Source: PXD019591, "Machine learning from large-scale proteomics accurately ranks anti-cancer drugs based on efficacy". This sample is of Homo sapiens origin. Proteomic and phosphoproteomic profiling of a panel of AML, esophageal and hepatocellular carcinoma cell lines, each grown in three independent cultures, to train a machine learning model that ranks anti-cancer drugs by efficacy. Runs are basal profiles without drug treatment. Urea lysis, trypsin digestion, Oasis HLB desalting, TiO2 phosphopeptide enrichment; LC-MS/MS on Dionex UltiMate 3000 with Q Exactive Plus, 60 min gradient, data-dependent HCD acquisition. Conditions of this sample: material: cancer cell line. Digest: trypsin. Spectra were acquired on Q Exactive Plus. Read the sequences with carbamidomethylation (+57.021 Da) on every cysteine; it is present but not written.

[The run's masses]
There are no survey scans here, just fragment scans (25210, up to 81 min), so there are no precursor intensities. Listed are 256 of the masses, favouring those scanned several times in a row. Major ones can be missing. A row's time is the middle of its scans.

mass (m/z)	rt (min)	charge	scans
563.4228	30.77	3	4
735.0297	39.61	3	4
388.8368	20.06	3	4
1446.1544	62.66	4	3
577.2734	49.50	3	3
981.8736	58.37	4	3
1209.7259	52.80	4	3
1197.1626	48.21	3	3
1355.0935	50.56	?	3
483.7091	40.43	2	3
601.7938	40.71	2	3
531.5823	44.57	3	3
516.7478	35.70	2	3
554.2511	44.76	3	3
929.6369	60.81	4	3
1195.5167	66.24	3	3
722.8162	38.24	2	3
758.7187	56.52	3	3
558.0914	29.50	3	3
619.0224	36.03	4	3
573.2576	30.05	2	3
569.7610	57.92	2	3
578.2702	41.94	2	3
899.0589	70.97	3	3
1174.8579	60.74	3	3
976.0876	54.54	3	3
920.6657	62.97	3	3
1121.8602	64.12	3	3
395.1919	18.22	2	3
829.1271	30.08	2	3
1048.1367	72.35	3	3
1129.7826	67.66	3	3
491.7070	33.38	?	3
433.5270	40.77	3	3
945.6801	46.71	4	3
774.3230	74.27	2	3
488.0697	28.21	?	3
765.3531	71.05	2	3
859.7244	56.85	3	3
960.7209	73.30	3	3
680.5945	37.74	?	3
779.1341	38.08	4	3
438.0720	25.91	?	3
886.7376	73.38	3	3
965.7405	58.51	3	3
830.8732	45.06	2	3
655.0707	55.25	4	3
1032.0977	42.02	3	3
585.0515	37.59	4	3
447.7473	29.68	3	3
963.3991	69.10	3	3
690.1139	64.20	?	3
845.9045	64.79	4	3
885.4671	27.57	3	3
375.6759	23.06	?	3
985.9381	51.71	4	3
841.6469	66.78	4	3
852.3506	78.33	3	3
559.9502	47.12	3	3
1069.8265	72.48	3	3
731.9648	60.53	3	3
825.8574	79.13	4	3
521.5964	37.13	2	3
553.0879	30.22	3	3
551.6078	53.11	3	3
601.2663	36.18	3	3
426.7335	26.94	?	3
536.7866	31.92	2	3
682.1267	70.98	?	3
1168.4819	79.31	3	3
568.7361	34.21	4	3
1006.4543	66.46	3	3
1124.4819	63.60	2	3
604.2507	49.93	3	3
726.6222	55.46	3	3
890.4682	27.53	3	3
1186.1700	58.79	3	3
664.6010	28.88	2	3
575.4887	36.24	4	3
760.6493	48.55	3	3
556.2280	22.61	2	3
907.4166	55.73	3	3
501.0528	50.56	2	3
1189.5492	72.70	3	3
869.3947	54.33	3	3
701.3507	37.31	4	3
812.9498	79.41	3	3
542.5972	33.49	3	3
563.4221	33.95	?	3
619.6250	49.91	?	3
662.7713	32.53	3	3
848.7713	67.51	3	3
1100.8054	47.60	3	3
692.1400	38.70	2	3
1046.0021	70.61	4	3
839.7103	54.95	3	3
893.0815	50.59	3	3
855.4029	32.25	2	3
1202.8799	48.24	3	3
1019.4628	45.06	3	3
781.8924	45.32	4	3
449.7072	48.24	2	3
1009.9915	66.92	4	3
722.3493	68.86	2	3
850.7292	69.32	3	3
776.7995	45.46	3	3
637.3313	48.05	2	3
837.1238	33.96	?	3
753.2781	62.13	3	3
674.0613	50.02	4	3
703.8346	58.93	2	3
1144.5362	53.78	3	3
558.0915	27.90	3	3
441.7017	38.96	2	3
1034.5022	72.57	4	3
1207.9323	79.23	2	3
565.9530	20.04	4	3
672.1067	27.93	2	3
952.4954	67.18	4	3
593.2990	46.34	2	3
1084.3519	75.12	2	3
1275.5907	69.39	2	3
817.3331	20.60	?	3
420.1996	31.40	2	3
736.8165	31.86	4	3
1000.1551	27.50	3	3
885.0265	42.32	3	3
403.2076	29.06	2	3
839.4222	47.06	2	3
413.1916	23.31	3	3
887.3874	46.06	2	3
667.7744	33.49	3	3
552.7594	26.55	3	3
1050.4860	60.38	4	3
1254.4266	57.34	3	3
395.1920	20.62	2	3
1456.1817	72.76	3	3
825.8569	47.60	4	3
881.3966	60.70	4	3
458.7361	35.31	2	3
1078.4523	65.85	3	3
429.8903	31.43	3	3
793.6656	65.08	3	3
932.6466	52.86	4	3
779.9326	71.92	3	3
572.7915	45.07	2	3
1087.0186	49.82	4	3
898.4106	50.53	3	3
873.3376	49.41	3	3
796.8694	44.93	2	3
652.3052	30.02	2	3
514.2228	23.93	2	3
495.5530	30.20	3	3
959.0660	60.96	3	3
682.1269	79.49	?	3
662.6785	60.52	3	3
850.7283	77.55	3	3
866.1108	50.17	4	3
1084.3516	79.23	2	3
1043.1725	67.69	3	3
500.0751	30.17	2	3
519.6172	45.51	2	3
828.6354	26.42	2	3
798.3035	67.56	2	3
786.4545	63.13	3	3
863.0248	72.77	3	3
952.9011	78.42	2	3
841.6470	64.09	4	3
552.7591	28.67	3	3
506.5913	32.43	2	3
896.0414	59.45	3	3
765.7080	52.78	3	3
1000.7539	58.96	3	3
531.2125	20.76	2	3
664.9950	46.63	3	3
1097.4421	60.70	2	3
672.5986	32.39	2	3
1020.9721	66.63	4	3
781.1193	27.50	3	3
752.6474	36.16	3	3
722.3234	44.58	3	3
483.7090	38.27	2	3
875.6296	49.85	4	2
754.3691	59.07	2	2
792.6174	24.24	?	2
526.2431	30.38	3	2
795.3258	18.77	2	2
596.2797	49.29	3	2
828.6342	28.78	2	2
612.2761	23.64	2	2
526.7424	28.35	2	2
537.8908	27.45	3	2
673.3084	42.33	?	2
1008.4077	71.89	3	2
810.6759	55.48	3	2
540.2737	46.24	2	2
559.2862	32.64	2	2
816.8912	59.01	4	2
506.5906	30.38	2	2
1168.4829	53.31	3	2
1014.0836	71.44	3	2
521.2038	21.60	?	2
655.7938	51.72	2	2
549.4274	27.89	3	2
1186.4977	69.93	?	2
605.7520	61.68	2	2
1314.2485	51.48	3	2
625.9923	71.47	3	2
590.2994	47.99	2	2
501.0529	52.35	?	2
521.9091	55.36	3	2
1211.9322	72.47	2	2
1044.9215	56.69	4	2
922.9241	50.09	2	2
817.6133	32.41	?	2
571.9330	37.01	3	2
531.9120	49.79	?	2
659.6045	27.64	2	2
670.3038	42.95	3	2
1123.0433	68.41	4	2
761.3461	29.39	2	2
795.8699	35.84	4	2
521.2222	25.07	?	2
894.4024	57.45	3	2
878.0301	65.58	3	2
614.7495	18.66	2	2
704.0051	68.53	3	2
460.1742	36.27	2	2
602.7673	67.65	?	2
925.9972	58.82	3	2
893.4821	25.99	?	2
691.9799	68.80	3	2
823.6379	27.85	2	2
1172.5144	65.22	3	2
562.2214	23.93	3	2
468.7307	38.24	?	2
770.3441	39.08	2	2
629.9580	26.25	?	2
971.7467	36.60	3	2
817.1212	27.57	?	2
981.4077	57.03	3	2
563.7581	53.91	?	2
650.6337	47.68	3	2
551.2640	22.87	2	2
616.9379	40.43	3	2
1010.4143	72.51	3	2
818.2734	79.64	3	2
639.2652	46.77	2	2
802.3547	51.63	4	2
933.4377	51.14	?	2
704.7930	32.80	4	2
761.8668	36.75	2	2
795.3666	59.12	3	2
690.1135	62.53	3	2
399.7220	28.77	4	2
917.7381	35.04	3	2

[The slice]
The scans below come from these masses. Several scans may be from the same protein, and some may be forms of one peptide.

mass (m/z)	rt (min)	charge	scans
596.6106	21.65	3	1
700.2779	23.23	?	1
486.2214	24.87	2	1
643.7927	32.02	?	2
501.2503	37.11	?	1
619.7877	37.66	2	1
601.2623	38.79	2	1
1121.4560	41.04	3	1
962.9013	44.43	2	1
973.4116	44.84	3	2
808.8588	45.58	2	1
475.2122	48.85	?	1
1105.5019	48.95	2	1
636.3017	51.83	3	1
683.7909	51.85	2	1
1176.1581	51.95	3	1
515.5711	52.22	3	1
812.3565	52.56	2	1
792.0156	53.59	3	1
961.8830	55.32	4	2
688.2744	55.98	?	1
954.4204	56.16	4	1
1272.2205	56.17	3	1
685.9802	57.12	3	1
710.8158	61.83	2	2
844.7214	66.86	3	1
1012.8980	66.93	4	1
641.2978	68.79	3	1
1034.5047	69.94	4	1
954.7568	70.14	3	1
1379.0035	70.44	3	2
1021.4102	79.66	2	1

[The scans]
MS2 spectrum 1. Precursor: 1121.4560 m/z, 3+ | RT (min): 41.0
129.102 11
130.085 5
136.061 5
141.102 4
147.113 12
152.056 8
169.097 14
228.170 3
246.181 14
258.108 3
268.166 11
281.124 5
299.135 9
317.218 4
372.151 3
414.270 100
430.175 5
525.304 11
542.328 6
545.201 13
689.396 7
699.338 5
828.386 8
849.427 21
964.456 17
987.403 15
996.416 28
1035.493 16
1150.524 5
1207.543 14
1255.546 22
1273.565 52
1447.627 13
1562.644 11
Candidate sequences:
1. KQEAQNEQTSEPSNMDGNS[Phospho]GDADCFQPAVK - 95%
2. KQEAQNEQTSEPS[Phospho]NMDGNSGDADCFQPAVK - 5%
Interpreted peaks for the leading candidate: 147.113 -> y1, 246.181 -> y2, 317.218 -> y3, 414.270 -> y4, 542.328 -> y5, 689.396 -> y6, 849.427 -> y7, 964.456 -> y8, 1035.493 -> y9, 1150.524 -> y10, 1207.543 -> y11, 699.338 -> b6, 828.386 -> b7, 1273.565 -> b11, 129.102 -> y1-H2O, 130.085 -> y1-NH3, 228.170 -> y2-H2O, 525.304 -> y5-NH3, 1447.627 -> y14-H3PO4, 1562.644 -> y15-H3PO4, 996.416 -> y19-H3PO4++, 1255.546 -> b11-H2O, 141.102 -> internal-PA-CO, 169.097 -> internal-PA, 258.108 -> internal-QE, 268.166 -> internal-PAV, 281.124 -> internal-PSN-H2O, 299.135 -> internal-PSN, 372.151 -> internal-QNE, 430.175 -> internal-PSNM, 545.201 -> internal-PSNMD

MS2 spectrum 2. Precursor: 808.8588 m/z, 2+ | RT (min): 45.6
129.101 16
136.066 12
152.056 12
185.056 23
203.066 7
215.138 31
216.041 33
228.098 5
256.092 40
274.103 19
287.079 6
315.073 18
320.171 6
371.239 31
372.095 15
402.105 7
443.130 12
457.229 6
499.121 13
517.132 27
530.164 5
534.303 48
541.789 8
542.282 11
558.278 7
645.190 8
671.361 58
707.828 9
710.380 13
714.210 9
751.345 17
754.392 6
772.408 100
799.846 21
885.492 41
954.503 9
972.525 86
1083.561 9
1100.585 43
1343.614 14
Candidate sequences:
1. DSAY[Phospho]QSITHYRPV - 99%
Interpreted peaks: 215.138 -> y2, 371.239 -> y3, 534.303 -> y4, 671.361 -> y5, 772.408 -> y6, 885.492 -> y7, 972.525 -> y8, 1100.585 -> y9, 1343.614 -> y10, 707.828 -> y11++, 751.345 -> y12++, 203.066 -> b2, 274.103 -> b3, 517.132 -> b4, 645.190 -> b5, 754.392 -> y6-H2O, 1083.561 -> y9-NH3, 541.789 -> y9-H2O++, 542.282 -> y9-NH3++, 185.056 -> b2-H2O, 256.092 -> b3-H2O, 499.121 -> b4-H2O, 714.210 -> b6-H2O, 799.846 -> parent-H2O++, 287.079 -> internal-AY[Phospho]-CO, 315.073 -> internal-AY[Phospho], 320.171 -> internal-YR, 372.095 -> internal-Y[Phospho]Q, 402.105 -> internal-SAY[Phospho], 443.130 -> internal-AY[Phospho]Q, 457.229 -> internal-HYR, 530.164 -> internal-SAY[Phospho]Q, 558.278 -> internal-THYR, 216.041 -> imm. Y(ph)

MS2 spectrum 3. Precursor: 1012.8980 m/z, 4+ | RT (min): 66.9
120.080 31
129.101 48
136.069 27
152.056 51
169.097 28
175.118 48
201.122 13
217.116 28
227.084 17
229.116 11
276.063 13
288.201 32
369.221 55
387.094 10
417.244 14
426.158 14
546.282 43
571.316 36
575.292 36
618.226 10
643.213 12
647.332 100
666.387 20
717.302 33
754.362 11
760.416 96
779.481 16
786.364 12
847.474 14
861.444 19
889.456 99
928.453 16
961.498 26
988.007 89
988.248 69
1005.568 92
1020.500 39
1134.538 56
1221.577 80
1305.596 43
Candidate sequences:
1. EDQALS[Phospho]KEEEMETES[Phospho]DAEVECDLSNMEITEELR - 50%
2. EDQALS[Phospho]KEEEMET[Phospho]ESDAEVECDLSNMEITEELR - 30%
3. EDQALSKEEEMET[Phospho]ES[Phospho]DAEVECDLSNMEITEELR - 10%
Interpreted peaks for the leading candidate: 175.118 -> y1, 288.201 -> y2, 417.244 -> y3, 546.282 -> y4, 647.332 -> y5, 760.416 -> y6, 889.456 -> y7, 1020.500 -> y8, 1134.538 -> y9, 1221.577 -> y10, 426.158 -> b4-H2O, 754.362 -> b7-H3PO4, 201.122 -> internal-LS, 229.116 -> internal-EV, 276.063 -> internal-CD

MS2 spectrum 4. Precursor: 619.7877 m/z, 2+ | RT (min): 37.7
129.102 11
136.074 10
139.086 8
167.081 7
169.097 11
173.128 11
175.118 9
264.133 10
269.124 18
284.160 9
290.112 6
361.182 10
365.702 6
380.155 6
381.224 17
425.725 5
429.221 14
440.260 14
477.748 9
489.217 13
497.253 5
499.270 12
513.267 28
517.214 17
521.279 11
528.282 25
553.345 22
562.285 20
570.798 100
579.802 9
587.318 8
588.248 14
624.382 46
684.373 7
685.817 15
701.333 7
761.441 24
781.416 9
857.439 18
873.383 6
Candidate sequences:
1. [Gln->pyro-Glu]-QAS[Phospho]QHALRPAP - 99%
Interpreted peaks: 284.160 -> y3, 440.260 -> y4, 553.345 -> y5, 624.382 -> y6, 761.441 -> y7, 381.224 -> y7++, 169.097 -> y2-H2O, 380.155 -> b4-H3PO4, 517.214 -> b5-H3PO4, 588.248 -> b6-H3PO4, 701.333 -> b7-H3PO4, 857.439 -> b8-H3PO4, 429.221 -> b8-H3PO4++, 477.748 -> b9-H3PO4++, 513.267 -> b10-H3PO4++, 570.798 -> parent-H3PO4++

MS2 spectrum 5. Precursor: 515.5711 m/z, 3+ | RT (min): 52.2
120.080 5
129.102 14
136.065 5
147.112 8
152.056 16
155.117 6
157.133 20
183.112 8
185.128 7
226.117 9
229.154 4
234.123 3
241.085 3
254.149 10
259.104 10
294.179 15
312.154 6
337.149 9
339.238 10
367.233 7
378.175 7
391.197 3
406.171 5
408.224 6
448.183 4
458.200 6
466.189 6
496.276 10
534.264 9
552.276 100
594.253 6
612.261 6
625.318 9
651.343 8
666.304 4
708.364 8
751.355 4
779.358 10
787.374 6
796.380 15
Candidate sequences:
1. ALS[Phospho]LEENGVGSNFK - 99%
Interpreted peaks: 147.112 -> y1, 294.179 -> y2, 408.224 -> y3, 552.276 -> y5, 651.343 -> y6, 708.364 -> y7, 185.128 -> b2, 594.253 -> b5, 129.102 -> y1-H2O, 391.197 -> y3-NH3, 534.264 -> y5-H2O, 254.149 -> b3-H3PO4, 367.233 -> b4-H3PO4, 496.276 -> b5-H3PO4, 625.318 -> b6-H3PO4, 796.380 -> b8-H3PO4, 157.133 -> a2, 259.104 -> internal-GSN, 406.171 -> internal-GSNF, 120.080 -> imm. F

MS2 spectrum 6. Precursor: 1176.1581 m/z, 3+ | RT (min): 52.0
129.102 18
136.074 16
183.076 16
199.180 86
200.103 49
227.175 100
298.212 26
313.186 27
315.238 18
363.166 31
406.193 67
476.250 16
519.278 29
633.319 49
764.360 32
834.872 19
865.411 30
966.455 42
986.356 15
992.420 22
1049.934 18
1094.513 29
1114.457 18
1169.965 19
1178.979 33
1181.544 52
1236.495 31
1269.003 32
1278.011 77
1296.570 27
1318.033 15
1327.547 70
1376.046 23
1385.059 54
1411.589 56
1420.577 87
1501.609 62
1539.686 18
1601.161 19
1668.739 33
Candidate sequences:
1. LLAQYADVT[Phospho]DEEDEADEKDDSGATTMNIGSDK - 99%
Interpreted peaks: 406.193 -> y4, 519.278 -> y5, 633.319 -> y6, 764.360 -> y7, 865.411 -> y8, 966.455 -> y9, 1094.513 -> y11, 1181.544 -> y12, 1296.570 -> y13, 1411.589 -> y14, 1539.686 -> y15, 1668.739 -> y16, 834.872 -> y16++, 992.420 -> y19++, 1049.934 -> y20++, 1114.457 -> y21++, 1178.979 -> y22++, 1236.495 -> y23++, 227.175 -> b2, 298.212 -> b3, 129.102 -> y1-H2O, 1169.965 -> y22-H2O++, 1278.011 -> y24-H3PO4++, 1327.547 -> y25-H3PO4++, 1385.059 -> y26-H3PO4++, 1420.577 -> y27-H3PO4++, 199.180 -> a2, 200.103 -> internal-AQ, 313.186 -> internal-LAQ, 363.166 -> internal-AQY, 476.250 -> internal-LAQY, 136.074 -> imm. Y

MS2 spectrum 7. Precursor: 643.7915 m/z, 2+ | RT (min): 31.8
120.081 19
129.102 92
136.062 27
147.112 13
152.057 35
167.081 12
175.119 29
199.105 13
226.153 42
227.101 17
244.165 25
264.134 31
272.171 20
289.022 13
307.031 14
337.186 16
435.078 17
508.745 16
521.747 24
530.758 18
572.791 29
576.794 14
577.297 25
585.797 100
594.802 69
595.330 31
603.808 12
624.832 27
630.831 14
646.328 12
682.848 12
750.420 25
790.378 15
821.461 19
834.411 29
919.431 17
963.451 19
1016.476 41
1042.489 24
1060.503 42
Candidate sequences:
1. KPESTSFS[Phospho]APR - 45%
2. KPESTS[Phospho]FSAPR - 45%
Interpreted peaks for the leading candidate: 175.119 -> y1, 272.171 -> y2, 226.153 -> b2, 646.328 -> y6-H3PO4, 834.411 -> y8-H3PO4, 963.451 -> y9-H3PO4, 1060.503 -> y10-H3PO4, 530.758 -> y10-H3PO4++, 337.186 -> b3-H2O, 594.802 -> parent-H3PO4++, 120.081 -> imm. F

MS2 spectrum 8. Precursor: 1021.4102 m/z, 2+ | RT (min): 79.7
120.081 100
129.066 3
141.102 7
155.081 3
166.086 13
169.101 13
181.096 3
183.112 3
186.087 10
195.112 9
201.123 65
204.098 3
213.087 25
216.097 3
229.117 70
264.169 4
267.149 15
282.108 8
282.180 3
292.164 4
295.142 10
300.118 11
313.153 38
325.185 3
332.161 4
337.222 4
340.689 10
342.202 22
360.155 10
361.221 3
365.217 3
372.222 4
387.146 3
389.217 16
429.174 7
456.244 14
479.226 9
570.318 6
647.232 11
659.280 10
Candidate sequences:
1. DILNPDSSMETS[Phospho]PDFFF - 70%
2. DILNPDSSMET[Phospho]SPDFFF - 10%
3. DILNPDSS[Phospho]METSPDFFF - 5%
Interpreted peaks for the leading candidate: 166.086 -> y1, 313.153 -> y2, 229.117 -> b2, 342.202 -> b3, 456.244 -> b4, 295.142 -> y2-H2O, 201.123 -> a2, 213.087 -> internal-PD, 282.108 -> internal-PDS-H2O, 300.118 -> internal-PDS, 325.185 -> internal-LNP, 360.155 -> internal-PDF, 647.232 -> internal-PDSSME, 120.081 -> imm. F

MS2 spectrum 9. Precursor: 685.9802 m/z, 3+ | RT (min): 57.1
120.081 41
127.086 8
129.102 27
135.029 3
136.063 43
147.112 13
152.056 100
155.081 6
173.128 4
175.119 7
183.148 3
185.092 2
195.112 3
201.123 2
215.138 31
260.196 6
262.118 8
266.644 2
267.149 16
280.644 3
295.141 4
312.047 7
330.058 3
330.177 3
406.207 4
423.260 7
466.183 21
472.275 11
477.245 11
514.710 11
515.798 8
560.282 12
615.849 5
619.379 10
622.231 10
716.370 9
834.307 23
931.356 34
Candidate sequences:
1. FFPPPNATVGPPPDTY[Phospho]MK - 85%
Interpreted peaks: 147.112 -> y1, 622.231 -> y4, 834.307 -> y6, 931.356 -> y7, 466.183 -> y7++, 514.710 -> y8++, 295.141 -> b2, 129.102 -> y1-H2O, 267.149 -> a2, 406.207 -> internal-PPPN, 477.245 -> internal-PPPNA, 120.081 -> imm. F

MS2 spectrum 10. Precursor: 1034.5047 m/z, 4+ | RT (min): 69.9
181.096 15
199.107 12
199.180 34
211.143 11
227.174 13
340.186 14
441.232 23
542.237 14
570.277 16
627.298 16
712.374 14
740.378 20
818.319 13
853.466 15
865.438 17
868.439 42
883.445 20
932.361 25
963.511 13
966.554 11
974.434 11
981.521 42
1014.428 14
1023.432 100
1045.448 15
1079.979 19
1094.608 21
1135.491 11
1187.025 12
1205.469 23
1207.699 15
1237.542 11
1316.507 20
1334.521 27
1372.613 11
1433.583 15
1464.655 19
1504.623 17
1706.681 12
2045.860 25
Candidate sequences:
1. IIPTLEEGLQLPSPTATSQLPLESDAVECLNYQHY[Phospho]K - 60%
2. IIPTLEEGLQLPSPTATSQLPLESDAVECLNY[Phospho]QHYK - 30%
Interpreted peaks for the leading candidate: 818.319 -> y5, 932.361 -> y6, 1045.448 -> y7, 1205.469 -> y8, 1334.521 -> y9, 1433.583 -> y10, 1504.623 -> y11, 1706.681 -> y13, 2045.860 -> y16, 1023.432 -> y16++, 1079.979 -> y17++, 1372.613 -> y23++, 1464.655 -> y25++, 227.174 -> b2, 853.466 -> b8, 966.554 -> b9, 1094.608 -> b10, 1207.699 -> b11, 1316.507 -> y9-H2O, 1014.428 -> y16-H2O++, 1135.491 -> y18-NH3++, 199.180 -> a2, 181.096 -> internal-PT-H2O, 199.107 -> internal-PT, 211.143 -> internal-IP, 340.186 -> internal-PLE, 441.232 -> internal-PTLE, 570.277 -> internal-PTLEE, 627.298 -> internal-PTLEEG

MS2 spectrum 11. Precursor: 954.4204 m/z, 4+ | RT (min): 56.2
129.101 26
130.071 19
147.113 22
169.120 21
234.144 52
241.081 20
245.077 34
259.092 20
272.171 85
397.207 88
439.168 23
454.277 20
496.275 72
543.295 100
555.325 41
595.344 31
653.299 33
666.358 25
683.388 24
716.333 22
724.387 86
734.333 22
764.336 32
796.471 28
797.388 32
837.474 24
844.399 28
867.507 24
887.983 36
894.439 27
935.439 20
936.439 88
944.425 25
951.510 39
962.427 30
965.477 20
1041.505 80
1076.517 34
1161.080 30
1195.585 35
Candidate sequences:
1. EKEPSYPMPVQETQAPES[Phospho]PGENSEQALQTLS[Phospho]PR - 65%
2. EKEPSYPMPVQET[Phospho]QAPESPGENSEQALQTLS[Phospho]PR - 10%
3. EKEPSYPMPVQETQAPESPGENS[Phospho]EQALQTLS[Phospho]PR - 10%
Interpreted peaks for the leading candidate: 272.171 -> y2, 439.168 -> y3, 653.299 -> y5, 894.439 -> y7, 965.477 -> y8, 734.333 -> b6, 962.427 -> b8, 454.277 -> y4-H3PO4, 555.325 -> y5-H3PO4, 683.388 -> y6-H3PO4, 764.336 -> y6-NH3, 796.471 -> y7-H3PO4, 867.507 -> y8-H3PO4, 1076.517 -> y9-NH3

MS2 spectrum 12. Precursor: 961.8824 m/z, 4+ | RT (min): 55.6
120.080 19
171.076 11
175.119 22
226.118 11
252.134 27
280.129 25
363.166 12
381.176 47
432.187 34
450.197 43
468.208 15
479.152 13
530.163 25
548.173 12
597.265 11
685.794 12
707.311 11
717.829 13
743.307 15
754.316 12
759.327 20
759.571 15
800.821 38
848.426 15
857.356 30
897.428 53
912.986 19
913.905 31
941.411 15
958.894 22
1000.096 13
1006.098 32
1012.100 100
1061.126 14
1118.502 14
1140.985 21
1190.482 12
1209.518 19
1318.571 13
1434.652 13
Candidate sequences:
1. [Gln->pyro-Glu]-QS[Phospho]VTSFPDADAFHHQVHDDDLLSSS[Phospho]EEECKDR - 30%
2. [Gln->pyro-Glu]-QS[Phospho]VTSFPDADAFHHQVHDDDLLS[Phospho]SSEEECKDR - 30%
3. [Gln->pyro-Glu]-QS[Phospho]VTSFPDADAFHHQVHDDDLLSS[Phospho]SEEECKDR - 20%
Interpreted peaks for the leading candidate: 175.119 -> y1, 707.311 -> y5, 479.152 -> b4, 1434.652 -> y12-H3PO4, 717.829 -> y12-H3PO4++, 958.894 -> y16-H3PO4++, 1140.985 -> y19-H3PO4++, 1209.518 -> y20-H3PO4++, 1318.571 -> y22-H3PO4++, 280.129 -> b3-H3PO4, 381.176 -> b4-H3PO4, 468.208 -> b5-H3PO4, 548.173 -> b5-H2O, 120.080 -> imm. F

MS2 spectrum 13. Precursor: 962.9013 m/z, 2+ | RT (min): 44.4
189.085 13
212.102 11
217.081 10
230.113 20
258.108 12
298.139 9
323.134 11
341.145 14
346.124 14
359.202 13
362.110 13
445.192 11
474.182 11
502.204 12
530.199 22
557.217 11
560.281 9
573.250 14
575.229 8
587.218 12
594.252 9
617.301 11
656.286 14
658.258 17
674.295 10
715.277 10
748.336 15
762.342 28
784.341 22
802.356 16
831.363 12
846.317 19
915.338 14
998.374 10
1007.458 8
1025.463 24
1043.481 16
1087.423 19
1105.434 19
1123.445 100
Candidate sequences:
1. VSEEQTQPPS[Phospho]PAGAGMSTA - 90%
Interpreted peaks: 594.252 -> y7, 762.342 -> y9, 1123.445 -> y12, 445.192 -> b4, 573.250 -> b5, 674.295 -> b6, 802.356 -> b7, 831.363 -> y10-H3PO4, 1025.463 -> y12-H3PO4, 1105.434 -> y12-H2O, 298.139 -> b3-H2O, 656.286 -> b6-H2O, 784.341 -> b7-H2O, 189.085 -> internal-ST, 212.102 -> internal-QT-H2O, 217.081 -> internal-SE, 230.113 -> internal-QT, 258.108 -> internal-EQ, 346.124 -> internal-SEE, 362.110 -> internal-PPS[Phospho], 474.182 -> internal-SEEQ, 530.199 -> internal-PPS[Phospho]PA, 587.218 -> internal-PPS[Phospho]PAG

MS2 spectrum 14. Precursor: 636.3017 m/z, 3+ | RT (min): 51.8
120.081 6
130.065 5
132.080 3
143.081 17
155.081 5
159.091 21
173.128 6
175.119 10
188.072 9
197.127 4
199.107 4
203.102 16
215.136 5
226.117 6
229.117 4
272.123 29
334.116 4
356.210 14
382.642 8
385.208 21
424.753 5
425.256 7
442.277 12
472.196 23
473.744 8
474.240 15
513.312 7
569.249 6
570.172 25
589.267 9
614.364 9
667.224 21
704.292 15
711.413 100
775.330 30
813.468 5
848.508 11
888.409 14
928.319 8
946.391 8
Candidate sequences:
1. RMS[Phospho]DPPLSTMPTAPGLR - 99%
Interpreted peaks: 175.119 -> y1, 442.277 -> y4, 513.312 -> y5, 614.364 -> y6, 711.413 -> y7, 356.210 -> y7++, 570.172 -> b4, 667.224 -> b5, 334.116 -> b5++, 382.642 -> b6++, 472.196 -> b4-H3PO4, 569.249 -> b5-H3PO4, 946.391 -> b8-H2O, 155.081 -> internal-PG, 199.107 -> internal-PT, 226.117 -> internal-APG

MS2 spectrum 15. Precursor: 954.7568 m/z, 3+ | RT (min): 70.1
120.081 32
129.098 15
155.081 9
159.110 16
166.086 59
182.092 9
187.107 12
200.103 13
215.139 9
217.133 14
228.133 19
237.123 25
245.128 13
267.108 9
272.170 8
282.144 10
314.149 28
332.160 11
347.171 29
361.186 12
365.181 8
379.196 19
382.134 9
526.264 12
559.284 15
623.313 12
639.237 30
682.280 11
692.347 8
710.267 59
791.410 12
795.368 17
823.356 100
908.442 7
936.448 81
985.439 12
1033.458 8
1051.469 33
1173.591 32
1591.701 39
Candidate sequences:
1. HEDEQALLDQNS[Phospho]QTPPPSPFSVQAF - 55%
2. HEDEQALLDQNSQT[Phospho]PPPSPFSVQAF - 40%
Interpreted peaks for the leading candidate: 166.086 -> y1, 237.123 -> y2, 365.181 -> y3, 1173.591 -> y11, 267.108 -> b2, 382.134 -> b3, 639.237 -> b5, 710.267 -> b6, 823.356 -> b7, 936.448 -> b8, 1051.469 -> b9, 347.171 -> y3-H2O, 1033.458 -> b9-H2O, 1591.701 -> b14-H3PO4, 985.439 -> b18-H3PO4++, 682.280 -> a6, 908.442 -> a8, 187.107 -> internal-SV, 200.103 -> internal-QA, 217.133 -> internal-PF-CO, 228.133 -> internal-VQ, 245.128 -> internal-PF, 282.144 -> internal-PPS, 314.149 -> internal-SPF-H2O, 332.160 -> internal-SPF, 379.196 -> internal-PPPS, 526.264 -> internal-PPSPF, 559.284 -> internal-PFSVQ, 120.081 -> imm. F

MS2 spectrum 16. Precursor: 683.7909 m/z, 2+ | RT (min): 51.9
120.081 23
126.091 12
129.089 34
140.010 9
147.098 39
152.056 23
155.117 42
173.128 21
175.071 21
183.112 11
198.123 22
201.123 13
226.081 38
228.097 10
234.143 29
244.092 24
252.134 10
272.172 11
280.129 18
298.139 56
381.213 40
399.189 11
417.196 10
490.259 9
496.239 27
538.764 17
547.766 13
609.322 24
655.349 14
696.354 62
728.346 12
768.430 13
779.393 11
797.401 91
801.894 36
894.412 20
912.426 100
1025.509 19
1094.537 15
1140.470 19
Candidate sequences:
1. SSS[Phospho]LDTSLDFSK - 98%
Interpreted peaks: 234.143 -> y2, 381.213 -> y3, 496.239 -> y4, 609.322 -> y5, 696.354 -> y6, 797.401 -> y7, 912.426 -> y8, 1025.509 -> y9, 175.071 -> b2, 779.393 -> y7-H2O, 894.412 -> y8-H2O, 1094.537 -> y10-H3PO4, 547.766 -> y10-H3PO4++, 244.092 -> b3-H3PO4, 173.128 -> internal-SL-CO, 183.112 -> internal-SL-H2O, 201.123 -> internal-SL, 417.196 -> internal-LDTS, 120.081 -> imm. F

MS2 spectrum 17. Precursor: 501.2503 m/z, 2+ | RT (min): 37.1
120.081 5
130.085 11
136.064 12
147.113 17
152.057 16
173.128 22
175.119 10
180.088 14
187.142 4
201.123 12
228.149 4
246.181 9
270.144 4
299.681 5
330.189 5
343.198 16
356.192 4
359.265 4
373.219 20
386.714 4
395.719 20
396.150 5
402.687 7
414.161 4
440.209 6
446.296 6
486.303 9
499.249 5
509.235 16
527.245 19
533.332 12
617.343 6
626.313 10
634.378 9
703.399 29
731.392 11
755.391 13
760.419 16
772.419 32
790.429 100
Candidate sequences:
1. ISS[Phospho]TSSLVK - 98%
Interpreted peaks: 147.113 -> y1, 246.181 -> y2, 359.265 -> y3, 446.296 -> y4, 533.332 -> y5, 634.378 -> y6, 201.123 -> b2, 130.085 -> y1-NH3, 703.399 -> y7-H3PO4, 790.429 -> y8-H3PO4, 395.719 -> y8-H3PO4++, 270.144 -> b3-H3PO4, 173.128 -> a2

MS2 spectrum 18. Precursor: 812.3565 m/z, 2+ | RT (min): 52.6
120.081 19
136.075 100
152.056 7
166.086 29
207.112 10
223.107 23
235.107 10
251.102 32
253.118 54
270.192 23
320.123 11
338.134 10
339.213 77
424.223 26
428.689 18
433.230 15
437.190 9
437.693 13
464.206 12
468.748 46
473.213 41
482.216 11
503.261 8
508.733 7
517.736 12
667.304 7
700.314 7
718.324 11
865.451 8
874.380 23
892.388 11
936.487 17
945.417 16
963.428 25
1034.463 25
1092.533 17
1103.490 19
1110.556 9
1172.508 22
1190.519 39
Candidate sequences:
1. RLS[Phospho]PPSSSAASSYSF - 99%
Interpreted peaks: 166.086 -> y1, 253.118 -> y2, 270.192 -> b2, 437.190 -> b3, 718.324 -> b6, 892.388 -> b8, 963.428 -> b9, 482.216 -> b9++, 1034.463 -> b10, 517.736 -> b10++, 235.107 -> y2-H2O, 339.213 -> b3-H3PO4, 700.314 -> b6-H2O, 874.380 -> b8-H2O, 437.693 -> b8-H2O++, 865.451 -> b9-H3PO4, 945.417 -> b9-H2O, 433.230 -> b9-H3PO4++, 473.213 -> b9-H2O++, 936.487 -> b10-H3PO4, 468.748 -> b10-H3PO4++, 508.733 -> b10-H2O++, 1103.490 -> b11-H2O, 1110.556 -> b12-H3PO4, 1190.519 -> b12-H2O, 223.107 -> internal-SY-CO, 251.102 -> internal-SY, 320.123 -> internal-SSY-H2O, 338.134 -> internal-SSY, 120.081 -> imm. F, 136.075 -> imm. Y

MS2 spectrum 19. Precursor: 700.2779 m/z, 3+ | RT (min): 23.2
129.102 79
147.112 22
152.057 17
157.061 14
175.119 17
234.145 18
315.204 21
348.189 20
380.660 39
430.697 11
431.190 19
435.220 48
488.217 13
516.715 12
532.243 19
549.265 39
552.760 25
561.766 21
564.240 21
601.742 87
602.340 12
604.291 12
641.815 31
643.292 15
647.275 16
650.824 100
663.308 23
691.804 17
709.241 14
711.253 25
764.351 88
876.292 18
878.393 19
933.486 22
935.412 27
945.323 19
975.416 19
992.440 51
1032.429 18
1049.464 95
Candidate sequences:
1. KM[Oxidation]SGGST[Phospho]MSSGGGNTNNSNSK - 40%
2. KM[Oxidation]SGGS[Phospho]TMSSGGGNTNNSNSK - 25%
3. KM[Oxidation]S[Phospho]GGSTMSSGGGNTNNSNSK - 20%
4. KM[Oxidation]SGGSTMS[Phospho]SGGGNTNNSNSK - 5%
Interpreted peaks for the leading candidate: 147.112 -> y1, 234.145 -> y2, 348.189 -> y3, 435.220 -> y4, 549.265 -> y5, 663.308 -> y6, 764.351 -> y7, 878.393 -> y8, 935.412 -> y9, 992.440 -> y10, 1049.464 -> y11, 564.240 -> b6, 876.292 -> b8, 129.102 -> y1-H2O, 532.243 -> y5-NH3, 430.697 -> y8-H2O++, 431.190 -> y8-NH3++, 975.416 -> y10-NH3, 488.217 -> y10-NH3++, 1032.429 -> y11-NH3, 516.715 -> y11-NH3++, 647.275 -> b7-H3PO4, 945.323 -> b9-H2O

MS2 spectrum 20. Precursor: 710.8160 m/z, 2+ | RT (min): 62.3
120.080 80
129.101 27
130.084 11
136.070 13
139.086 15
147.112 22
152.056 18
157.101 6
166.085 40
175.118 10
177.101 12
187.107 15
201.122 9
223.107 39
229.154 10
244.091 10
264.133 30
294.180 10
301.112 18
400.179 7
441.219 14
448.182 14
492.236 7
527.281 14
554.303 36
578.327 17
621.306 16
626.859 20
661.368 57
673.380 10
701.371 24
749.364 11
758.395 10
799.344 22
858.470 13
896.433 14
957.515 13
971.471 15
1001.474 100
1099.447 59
Candidate sequences:
1. RQSS[Phospho]IFGGADVGF - 65%
2. RQS[Phospho]SIFGGADVGF - 35%
Interpreted peaks for the leading candidate: 166.085 -> y1, 223.107 -> y2, 799.344 -> b6, 400.179 -> b6++, 1099.447 -> b10, 441.219 -> b4-H3PO4, 554.303 -> b5-H3PO4, 701.371 -> b6-H3PO4, 758.395 -> b7-H3PO4, 1001.474 -> b10-H3PO4, 244.091 -> internal-GAD, 301.112 -> internal-GGAD, 120.080 -> imm. F

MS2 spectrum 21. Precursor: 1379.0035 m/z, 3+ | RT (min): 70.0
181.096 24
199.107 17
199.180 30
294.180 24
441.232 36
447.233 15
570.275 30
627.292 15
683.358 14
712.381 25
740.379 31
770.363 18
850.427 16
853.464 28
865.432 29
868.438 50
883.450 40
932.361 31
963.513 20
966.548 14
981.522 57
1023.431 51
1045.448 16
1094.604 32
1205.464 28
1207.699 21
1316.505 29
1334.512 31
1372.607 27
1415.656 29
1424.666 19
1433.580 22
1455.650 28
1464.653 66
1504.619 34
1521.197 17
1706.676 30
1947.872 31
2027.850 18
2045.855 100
Candidate sequences:
1. IIPTLEEGLQLPSPTATSQLPLESDAVECLNY[Phospho]QHYK - 85%
2. IIPTLEEGLQLPSPTATSQLPLESDAVECLNYQHY[Phospho]K - 5%
Interpreted peaks for the leading candidate: 447.233 -> y3, 932.361 -> y6, 1045.448 -> y7, 1205.464 -> y8, 1334.512 -> y9, 1433.580 -> y10, 1504.619 -> y11, 1706.676 -> y13, 2045.855 -> y16, 1023.431 -> y16++, 1372.607 -> y23++, 1464.653 -> y25++, 1521.197 -> y26++, 853.464 -> b8, 966.548 -> b9, 1094.604 -> b10, 1207.699 -> b11, 1316.505 -> y9-H2O, 2027.850 -> y16-H2O, 1455.650 -> y25-H2O++, 199.180 -> a2, 181.096 -> internal-PT-H2O, 199.107 -> internal-PT, 441.232 -> internal-PTLE, 570.275 -> internal-PTLEE, 627.292 -> internal-PTLEEG

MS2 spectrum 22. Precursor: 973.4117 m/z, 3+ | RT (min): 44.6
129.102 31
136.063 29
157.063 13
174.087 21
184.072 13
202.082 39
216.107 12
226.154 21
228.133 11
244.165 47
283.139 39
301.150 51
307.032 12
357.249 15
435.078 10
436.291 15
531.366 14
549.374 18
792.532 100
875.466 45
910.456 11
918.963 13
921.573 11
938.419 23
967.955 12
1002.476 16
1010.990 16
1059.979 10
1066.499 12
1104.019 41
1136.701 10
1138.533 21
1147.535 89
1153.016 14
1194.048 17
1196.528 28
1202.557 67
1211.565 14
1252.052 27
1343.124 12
Candidate sequences:
1. NSVQSGES[Phospho]DS[Phospho]DEEEESKEPPIKLPK - 75%
2. NSVQSGES[Phospho]DSDEEEES[Phospho]KEPPIKLPK - 10%
Interpreted peaks for the leading candidate: 244.165 -> y2, 357.249 -> y3, 792.532 -> y7, 921.573 -> y8, 1136.701 -> y10, 967.955 -> y16++, 202.082 -> b2, 301.150 -> b3, 129.102 -> y1-H2O, 226.154 -> y2-H2O, 918.963 -> y16-H3PO4++, 1059.979 -> y18-H3PO4++, 1153.016 -> y20-H3PO4++, 1196.528 -> y21-H3PO4++, 184.072 -> b2-H2O, 283.139 -> b3-H2O, 174.087 -> a2, 228.133 -> internal-VQ, 436.291 -> internal-PPIK, 549.374 -> internal-PPIKL

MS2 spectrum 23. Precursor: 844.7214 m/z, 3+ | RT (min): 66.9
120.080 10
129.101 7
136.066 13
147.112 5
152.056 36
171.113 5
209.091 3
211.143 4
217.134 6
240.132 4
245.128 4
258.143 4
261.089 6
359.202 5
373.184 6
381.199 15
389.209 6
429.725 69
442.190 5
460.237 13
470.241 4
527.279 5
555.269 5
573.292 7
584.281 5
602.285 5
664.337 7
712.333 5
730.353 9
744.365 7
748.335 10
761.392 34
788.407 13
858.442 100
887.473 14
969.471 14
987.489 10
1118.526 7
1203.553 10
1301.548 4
Candidate sequences:
1. LGSSDILNYS[Phospho]GNLMEPPFQNQK - 65%
2. LGSS[Phospho]DILNYSGNLMEPPFQNQK - 15%
3. LGS[Phospho]SDILNYSGNLMEPPFQNQK - 15%
Interpreted peaks for the leading candidate: 147.112 -> y1, 389.209 -> y3, 664.337 -> y5, 761.392 -> y6, 381.199 -> y6++, 858.442 -> y7, 429.725 -> y7++, 987.489 -> y8, 1118.526 -> y9, 171.113 -> b2, 258.143 -> b3, 573.292 -> b6, 1301.548 -> b12, 129.101 -> y1-H2O, 744.365 -> y6-NH3, 969.471 -> y8-H2O, 240.132 -> b3-H2O, 442.190 -> b5-H2O, 555.269 -> b6-H2O, 1203.553 -> b12-H3PO4, 217.134 -> internal-PF-CO, 245.128 -> internal-PF, 261.089 -> internal-ME, 373.184 -> internal-PFQ, 470.241 -> internal-PPFQ, 584.281 -> internal-PPFQN, 712.333 -> internal-PPFQNQ, 120.080 -> imm. F

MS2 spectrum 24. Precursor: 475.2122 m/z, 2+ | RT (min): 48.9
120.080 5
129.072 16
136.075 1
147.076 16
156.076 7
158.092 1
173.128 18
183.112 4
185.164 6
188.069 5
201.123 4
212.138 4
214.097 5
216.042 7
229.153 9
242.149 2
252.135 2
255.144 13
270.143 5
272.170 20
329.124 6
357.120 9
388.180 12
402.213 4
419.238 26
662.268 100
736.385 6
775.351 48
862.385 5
Candidate sequences:
1. SSLY[Phospho]FPR - 99%
Interpreted peaks: 272.170 -> y2, 419.238 -> y3, 662.268 -> y4, 775.351 -> y5, 388.180 -> y5++, 862.385 -> y6, 158.092 -> y1-NH3, 255.144 -> y2-NH3, 402.213 -> y3-NH3, 270.143 -> b3-H2O, 147.076 -> a2, 173.128 -> internal-SL-CO, 183.112 -> internal-SL-H2O, 201.123 -> internal-SL, 329.124 -> internal-LY[Phospho]-CO, 357.120 -> internal-LY[Phospho], 120.080 -> imm. F, 136.075 -> imm. Y, 216.042 -> imm. Y(ph)

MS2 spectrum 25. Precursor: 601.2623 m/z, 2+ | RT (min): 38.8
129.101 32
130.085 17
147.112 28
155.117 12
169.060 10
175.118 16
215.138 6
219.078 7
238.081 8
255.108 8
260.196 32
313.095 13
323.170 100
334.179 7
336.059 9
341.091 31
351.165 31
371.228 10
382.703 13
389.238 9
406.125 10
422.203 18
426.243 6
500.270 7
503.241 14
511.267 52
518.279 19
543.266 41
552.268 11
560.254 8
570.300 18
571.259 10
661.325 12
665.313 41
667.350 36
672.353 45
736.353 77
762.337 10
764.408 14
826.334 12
Candidate sequences:
1. QGS[Phospho]LAM[Oxidation]EELK - 99%
Interpreted peaks: 147.112 -> y1, 260.196 -> y2, 389.238 -> y3, 518.279 -> y4, 665.313 -> y5, 736.353 -> y6, 129.101 -> y1-H2O, 130.085 -> y1-NH3, 371.228 -> y3-H2O, 500.270 -> y4-H2O, 672.353 -> y6-CH4SO, 169.060 -> b2-NH3, 255.108 -> b3-H3PO4, 336.059 -> b3-NH3, 552.268 -> parent-H3PO4++, 406.125 -> internal-M[Oxidation]EE

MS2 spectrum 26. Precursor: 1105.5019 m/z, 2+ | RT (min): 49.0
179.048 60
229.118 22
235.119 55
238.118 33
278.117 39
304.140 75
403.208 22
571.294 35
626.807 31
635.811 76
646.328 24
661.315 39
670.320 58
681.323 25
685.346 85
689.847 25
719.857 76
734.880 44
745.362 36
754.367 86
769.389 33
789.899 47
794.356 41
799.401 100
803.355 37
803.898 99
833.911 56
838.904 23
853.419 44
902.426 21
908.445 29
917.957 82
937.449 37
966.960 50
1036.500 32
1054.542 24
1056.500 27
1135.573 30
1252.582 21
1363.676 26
Candidate sequences:
1. APS[Phospho]PHVVQENLHSEVVEVC - 95%
Interpreted peaks: 179.048 -> y1, 278.117 -> y2, 1252.582 -> b11, 803.355 -> b14++, 902.426 -> b16++, 238.118 -> b3-H3PO4, 571.294 -> b6-H3PO4, 646.328 -> b12-H3PO4++, 689.847 -> b13-H3PO4++, 754.367 -> b14-H3PO4++, 794.356 -> b14-H2O++, 803.898 -> b15-H3PO4++, 917.957 -> b17-H3PO4++, 1056.500 -> parent-H3PO4++

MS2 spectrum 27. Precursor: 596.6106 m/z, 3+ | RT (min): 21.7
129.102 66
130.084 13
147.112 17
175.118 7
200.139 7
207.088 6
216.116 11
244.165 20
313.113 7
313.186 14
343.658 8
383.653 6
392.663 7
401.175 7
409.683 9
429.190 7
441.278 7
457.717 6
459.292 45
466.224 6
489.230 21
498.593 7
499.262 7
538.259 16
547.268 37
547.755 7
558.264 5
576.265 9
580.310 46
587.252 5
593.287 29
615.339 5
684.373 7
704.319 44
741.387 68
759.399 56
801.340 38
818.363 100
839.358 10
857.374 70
Candidate sequences:
1. KSTGDSQNLGSSS[Phospho]PSKK - 80%
2. KSTGDSQNLGSS[Phospho]SPSKK - 15%
Interpreted peaks for the leading candidate: 147.112 -> y1, 459.292 -> y4, 857.374 -> y8, 429.190 -> y8++, 489.230 -> b5, 576.265 -> b6, 704.319 -> b7, 818.363 -> b8, 409.683 -> b8++, 466.224 -> b9++, 538.259 -> b11++, 129.102 -> y1-H2O, 130.084 -> y1-NH3, 441.278 -> y4-H2O, 615.339 -> y6-H3PO4, 759.399 -> y8-H3PO4, 839.358 -> y8-H2O, 343.658 -> b7-H2O++, 801.340 -> b8-NH3, 401.175 -> b8-NH3++, 457.717 -> b9-NH3++, 313.186 -> internal-PSK

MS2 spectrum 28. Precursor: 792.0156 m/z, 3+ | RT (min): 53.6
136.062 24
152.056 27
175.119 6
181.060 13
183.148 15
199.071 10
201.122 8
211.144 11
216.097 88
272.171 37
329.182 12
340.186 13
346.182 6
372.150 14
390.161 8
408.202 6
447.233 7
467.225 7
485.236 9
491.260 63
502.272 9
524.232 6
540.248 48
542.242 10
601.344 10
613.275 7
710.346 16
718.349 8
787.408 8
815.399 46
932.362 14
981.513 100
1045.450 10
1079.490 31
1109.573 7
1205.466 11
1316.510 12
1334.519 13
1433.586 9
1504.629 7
Compared with scan 21, this peptide measures about 1760.96 Da lighter. The peaks in common include scan 21's y3, y6, y7, y8, y9, y10 and y11.
Candidate sequences:
1. SQLPLESDAVECLNY[Phospho]QHYK - 95%
Interpreted peaks: 447.233 -> y3, 932.362 -> y6, 1045.450 -> y7, 1205.466 -> y8, 1334.519 -> y9, 1433.586 -> y10, 1504.629 -> y11, 216.097 -> b2, 329.182 -> b3, 1316.510 -> y9-H2O, 199.071 -> b2-NH3, 340.186 -> internal-PLE, 542.242 -> internal-PLESD

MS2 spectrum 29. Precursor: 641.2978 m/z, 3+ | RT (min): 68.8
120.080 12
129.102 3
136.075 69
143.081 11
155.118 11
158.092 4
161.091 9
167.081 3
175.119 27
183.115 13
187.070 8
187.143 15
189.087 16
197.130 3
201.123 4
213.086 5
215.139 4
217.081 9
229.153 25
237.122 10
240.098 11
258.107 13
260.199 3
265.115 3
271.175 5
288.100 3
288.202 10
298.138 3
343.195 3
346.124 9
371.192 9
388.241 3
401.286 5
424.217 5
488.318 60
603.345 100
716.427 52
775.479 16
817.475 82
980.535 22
Candidate sequences:
1. TSS[Phospho]IADEGTYTLDSILR - 80%
2. TSSIADEGT[Phospho]YTLDSILR - 15%
Interpreted peaks for the leading candidate: 175.119 -> y1, 288.202 -> y2, 401.286 -> y3, 488.318 -> y4, 603.345 -> y5, 716.427 -> y6, 817.475 -> y7, 980.535 -> y8, 189.087 -> b2, 158.092 -> y1-NH3, 271.175 -> y2-NH3, 258.107 -> b3-H3PO4, 371.192 -> b4-H3PO4, 161.091 -> a2, 187.070 -> internal-AD, 187.143 -> internal-TL-CO, 197.130 -> internal-TL-H2O, 201.123 -> internal-SI, 215.139 -> internal-TL, 136.075 -> imm. Y

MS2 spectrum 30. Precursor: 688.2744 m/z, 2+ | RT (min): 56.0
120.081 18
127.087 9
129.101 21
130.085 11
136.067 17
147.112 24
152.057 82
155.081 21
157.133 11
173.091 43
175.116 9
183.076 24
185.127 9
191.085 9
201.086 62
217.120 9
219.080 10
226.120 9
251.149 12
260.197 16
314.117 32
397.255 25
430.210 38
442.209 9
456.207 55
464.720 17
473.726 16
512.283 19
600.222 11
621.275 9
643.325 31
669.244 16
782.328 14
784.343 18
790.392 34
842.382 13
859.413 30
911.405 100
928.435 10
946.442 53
Candidate sequences:
1. EAMSS[Phospho]FMDHLK - 98%
Interpreted peaks: 147.112 -> y1, 260.197 -> y2, 397.255 -> y3, 512.283 -> y4, 643.325 -> y5, 790.392 -> y6, 201.086 -> b2, 129.101 -> y1-H2O, 130.085 -> y1-NH3, 859.413 -> y7-H3PO4, 430.210 -> y7-H3PO4++, 946.442 -> y8-H3PO4, 473.726 -> y8-H3PO4++, 183.076 -> b2-H2O, 314.117 -> b3-H2O, 173.091 -> a2, 191.085 -> internal-MS-CO, 219.080 -> internal-MS, 251.149 -> internal-HL, 120.081 -> imm. F

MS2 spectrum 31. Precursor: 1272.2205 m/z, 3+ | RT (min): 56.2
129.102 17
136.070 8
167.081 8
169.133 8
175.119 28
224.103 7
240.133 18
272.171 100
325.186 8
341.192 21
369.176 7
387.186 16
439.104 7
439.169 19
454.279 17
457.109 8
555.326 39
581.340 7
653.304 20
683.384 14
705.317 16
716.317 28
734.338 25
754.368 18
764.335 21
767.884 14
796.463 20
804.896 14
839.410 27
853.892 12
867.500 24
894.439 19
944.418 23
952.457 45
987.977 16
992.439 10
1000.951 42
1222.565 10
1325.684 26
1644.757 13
Candidate sequences:
1. EKEPSYPMPVQETQAPES[Phospho]PGENSEQALQTLS[Phospho]PR - 85%
Interpreted peaks: 175.119 -> y1, 272.171 -> y2, 439.169 -> y3, 653.304 -> y5, 894.439 -> y7, 1222.565 -> y10, 853.892 -> y15++, 387.186 -> b3, 734.338 -> b6, 1644.757 -> b14, 341.192 -> y3-H3PO4, 454.279 -> y4-H3PO4, 555.326 -> y5-H3PO4, 683.384 -> y6-H3PO4, 764.335 -> y6-NH3, 796.463 -> y7-H3PO4, 867.500 -> y8-H3PO4, 1325.684 -> y12-H3PO4, 804.896 -> y15-H3PO4++, 240.133 -> b2-H2O, 369.176 -> b3-H2O, 716.317 -> b6-H2O, 944.418 -> b8-H2O, 325.186 -> internal-PVQ

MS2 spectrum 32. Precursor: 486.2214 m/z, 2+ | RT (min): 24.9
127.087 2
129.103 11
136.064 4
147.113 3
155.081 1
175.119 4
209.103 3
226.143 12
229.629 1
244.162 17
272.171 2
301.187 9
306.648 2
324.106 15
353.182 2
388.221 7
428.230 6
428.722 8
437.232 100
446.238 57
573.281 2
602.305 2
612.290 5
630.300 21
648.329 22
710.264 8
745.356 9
Candidate sequences:
1. RS[Phospho]PYSGPK - 99%
Interpreted peaks: 147.113 -> y1, 244.162 -> y2, 301.187 -> y3, 388.221 -> y4, 648.329 -> y6, 324.106 -> b2, 129.103 -> y1-H2O, 573.281 -> b5-H3PO4, 630.300 -> b6-H3PO4, 710.264 -> b6-H2O, 437.232 -> parent-H3PO4++, 127.087 -> internal-GP-CO, 155.081 -> internal-GP

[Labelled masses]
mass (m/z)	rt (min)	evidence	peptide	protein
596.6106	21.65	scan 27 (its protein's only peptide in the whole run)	KSTGDSQNLGSSS[Phospho]PSKK (site uncertain)	GAS7 (rests on one peptide)
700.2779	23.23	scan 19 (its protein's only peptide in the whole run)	KM[Oxidation]SGGST[Phospho]MSSGGGNTNNSNSK (site uncertain)	LDB1 (rests on one peptide)
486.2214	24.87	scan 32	RS[Phospho]PYSGPK	RBM39
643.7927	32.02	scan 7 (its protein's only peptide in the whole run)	KPESTSFS[Phospho]APR (site uncertain)	HAUS8 (rests on one peptide)
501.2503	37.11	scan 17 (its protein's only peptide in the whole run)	ISS[Phospho]TSSLVK	BDP1 (rests on one peptide)
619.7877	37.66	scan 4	[Gln->pyro-Glu]-QAS[Phospho]QHALRPAP	UNC13D
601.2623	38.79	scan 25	QGS[Phospho]LAM[Oxidation]EELK	SPN
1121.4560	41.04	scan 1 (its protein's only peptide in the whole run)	KQEAQNEQTSEPSNMDGNS[Phospho]GDADCFQPAVK (site uncertain)	GTF2H1 (rests on one peptide)
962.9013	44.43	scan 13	VSEEQTQPPS[Phospho]PAGAGMSTA	IFI16
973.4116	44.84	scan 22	NSVQSGES[Phospho]DS[Phospho]DEEEESKEPPIKLPK (site uncertain)	MYCBP2
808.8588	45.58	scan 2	DSAY[Phospho]QSITHYRPV	EMD
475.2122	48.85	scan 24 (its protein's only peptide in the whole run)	SSLY[Phospho]FPR	FCHSD2 (rests on one peptide)
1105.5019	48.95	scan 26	APS[Phospho]PHVVQENLHSEVVEVC	MYCBP2
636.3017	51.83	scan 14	RMS[Phospho]DPPLSTMPTAPGLR	SH3BP2
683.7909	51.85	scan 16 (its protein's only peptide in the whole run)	SSS[Phospho]LDTSLDFSK	UVRAG (rests on one peptide)
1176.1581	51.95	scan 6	LLAQYADVT[Phospho]DEEDEADEKDDSGATTMNIGSDK	CCDC43
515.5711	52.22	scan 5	ALS[Phospho]LEENGVGSNFK	DOCK8
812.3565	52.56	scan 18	RLS[Phospho]PPSSSAASSYSF	EMD
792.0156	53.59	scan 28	SQLPLESDAVECLNY[Phospho]QHYK	HNRNPK
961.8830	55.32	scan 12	[Gln->pyro-Glu]-QS[Phospho]VTSFPDADAFHHQVHDDDLLSSS[Phospho]EEECKDR (site uncertain)	EMD
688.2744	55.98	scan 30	EAMSS[Phospho]FMDHLK	GOLGA8N (or a close relative)
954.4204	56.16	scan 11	EKEPSYPMPVQETQAPES[Phospho]PGENSEQALQTLS[Phospho]PR (site uncertain)	MAVS
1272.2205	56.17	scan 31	EKEPSYPMPVQETQAPES[Phospho]PGENSEQALQTLS[Phospho]PR	MAVS
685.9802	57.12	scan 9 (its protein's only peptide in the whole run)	FFPPPNATVGPPPDTY[Phospho]MK	CPSF7 (rests on one peptide)
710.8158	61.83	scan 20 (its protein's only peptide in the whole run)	RQSS[Phospho]IFGGADVGF (site uncertain)	UVRAG (rests on one peptide)
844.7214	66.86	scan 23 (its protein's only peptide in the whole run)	LGSSDILNYS[Phospho]GNLMEPPFQNQK (site uncertain)	TXNDC9 (rests on one peptide)
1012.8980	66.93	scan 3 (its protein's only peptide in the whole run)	EDQALS[Phospho]KEEEMETES[Phospho]DAEVECDLSNMEITEELR (site uncertain)	GEMIN8 (rests on one peptide)
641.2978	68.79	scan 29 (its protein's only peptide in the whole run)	TSS[Phospho]IADEGTYTLDSILR (site uncertain)	MYO5A (rests on one peptide)
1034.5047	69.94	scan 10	IIPTLEEGLQLPSPTATSQLPLESDAVECLNYQHY[Phospho]K (site uncertain)	HNRNPK
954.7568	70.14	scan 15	HEDEQALLDQNS[Phospho]QTPPPSPFSVQAF (site uncertain)	MYCBP2
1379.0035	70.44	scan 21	IIPTLEEGLQLPSPTATSQLPLESDAVECLNY[Phospho]QHYK (site uncertain)	HNRNPK
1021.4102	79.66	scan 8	DILNPDSSMETS[Phospho]PDFFF (site uncertain)	IFI16

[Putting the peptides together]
- Scans 2, 12 and 18: 3 peptides of Emerin (EMD, P50402). These scans cover residues 47-61, 119-150 and 158-170 of its 254 residues.
- Scans 8 and 13: 2 peptides of Gamma-interferon-inducible protein 16 (IFI16, Q16666). These scans cover residues 144-162 and 769-785 of its 785 residues.
- Scans 10, 21 and 28: 2 peptides of Heterogeneous nuclear ribonucleoprotein K (HNRNPK, P61978). These scans cover residues 104-139 of its 463 residues.
- Scans 15, 22 and 26: 3 peptides of E3 ubiquitin-protein ligase MYCBP2 (MYCBP2, O75592). These scans cover residues 174-198, 2670-2694 and 2918-2936 of its 4678 residues.
- Scans 16 and 20: 2 peptides of UV radiation resistance-associated gene protein (UVRAG, Q9P2Y5). These scans cover residues 480-492 and 548-559 of its 699 residues.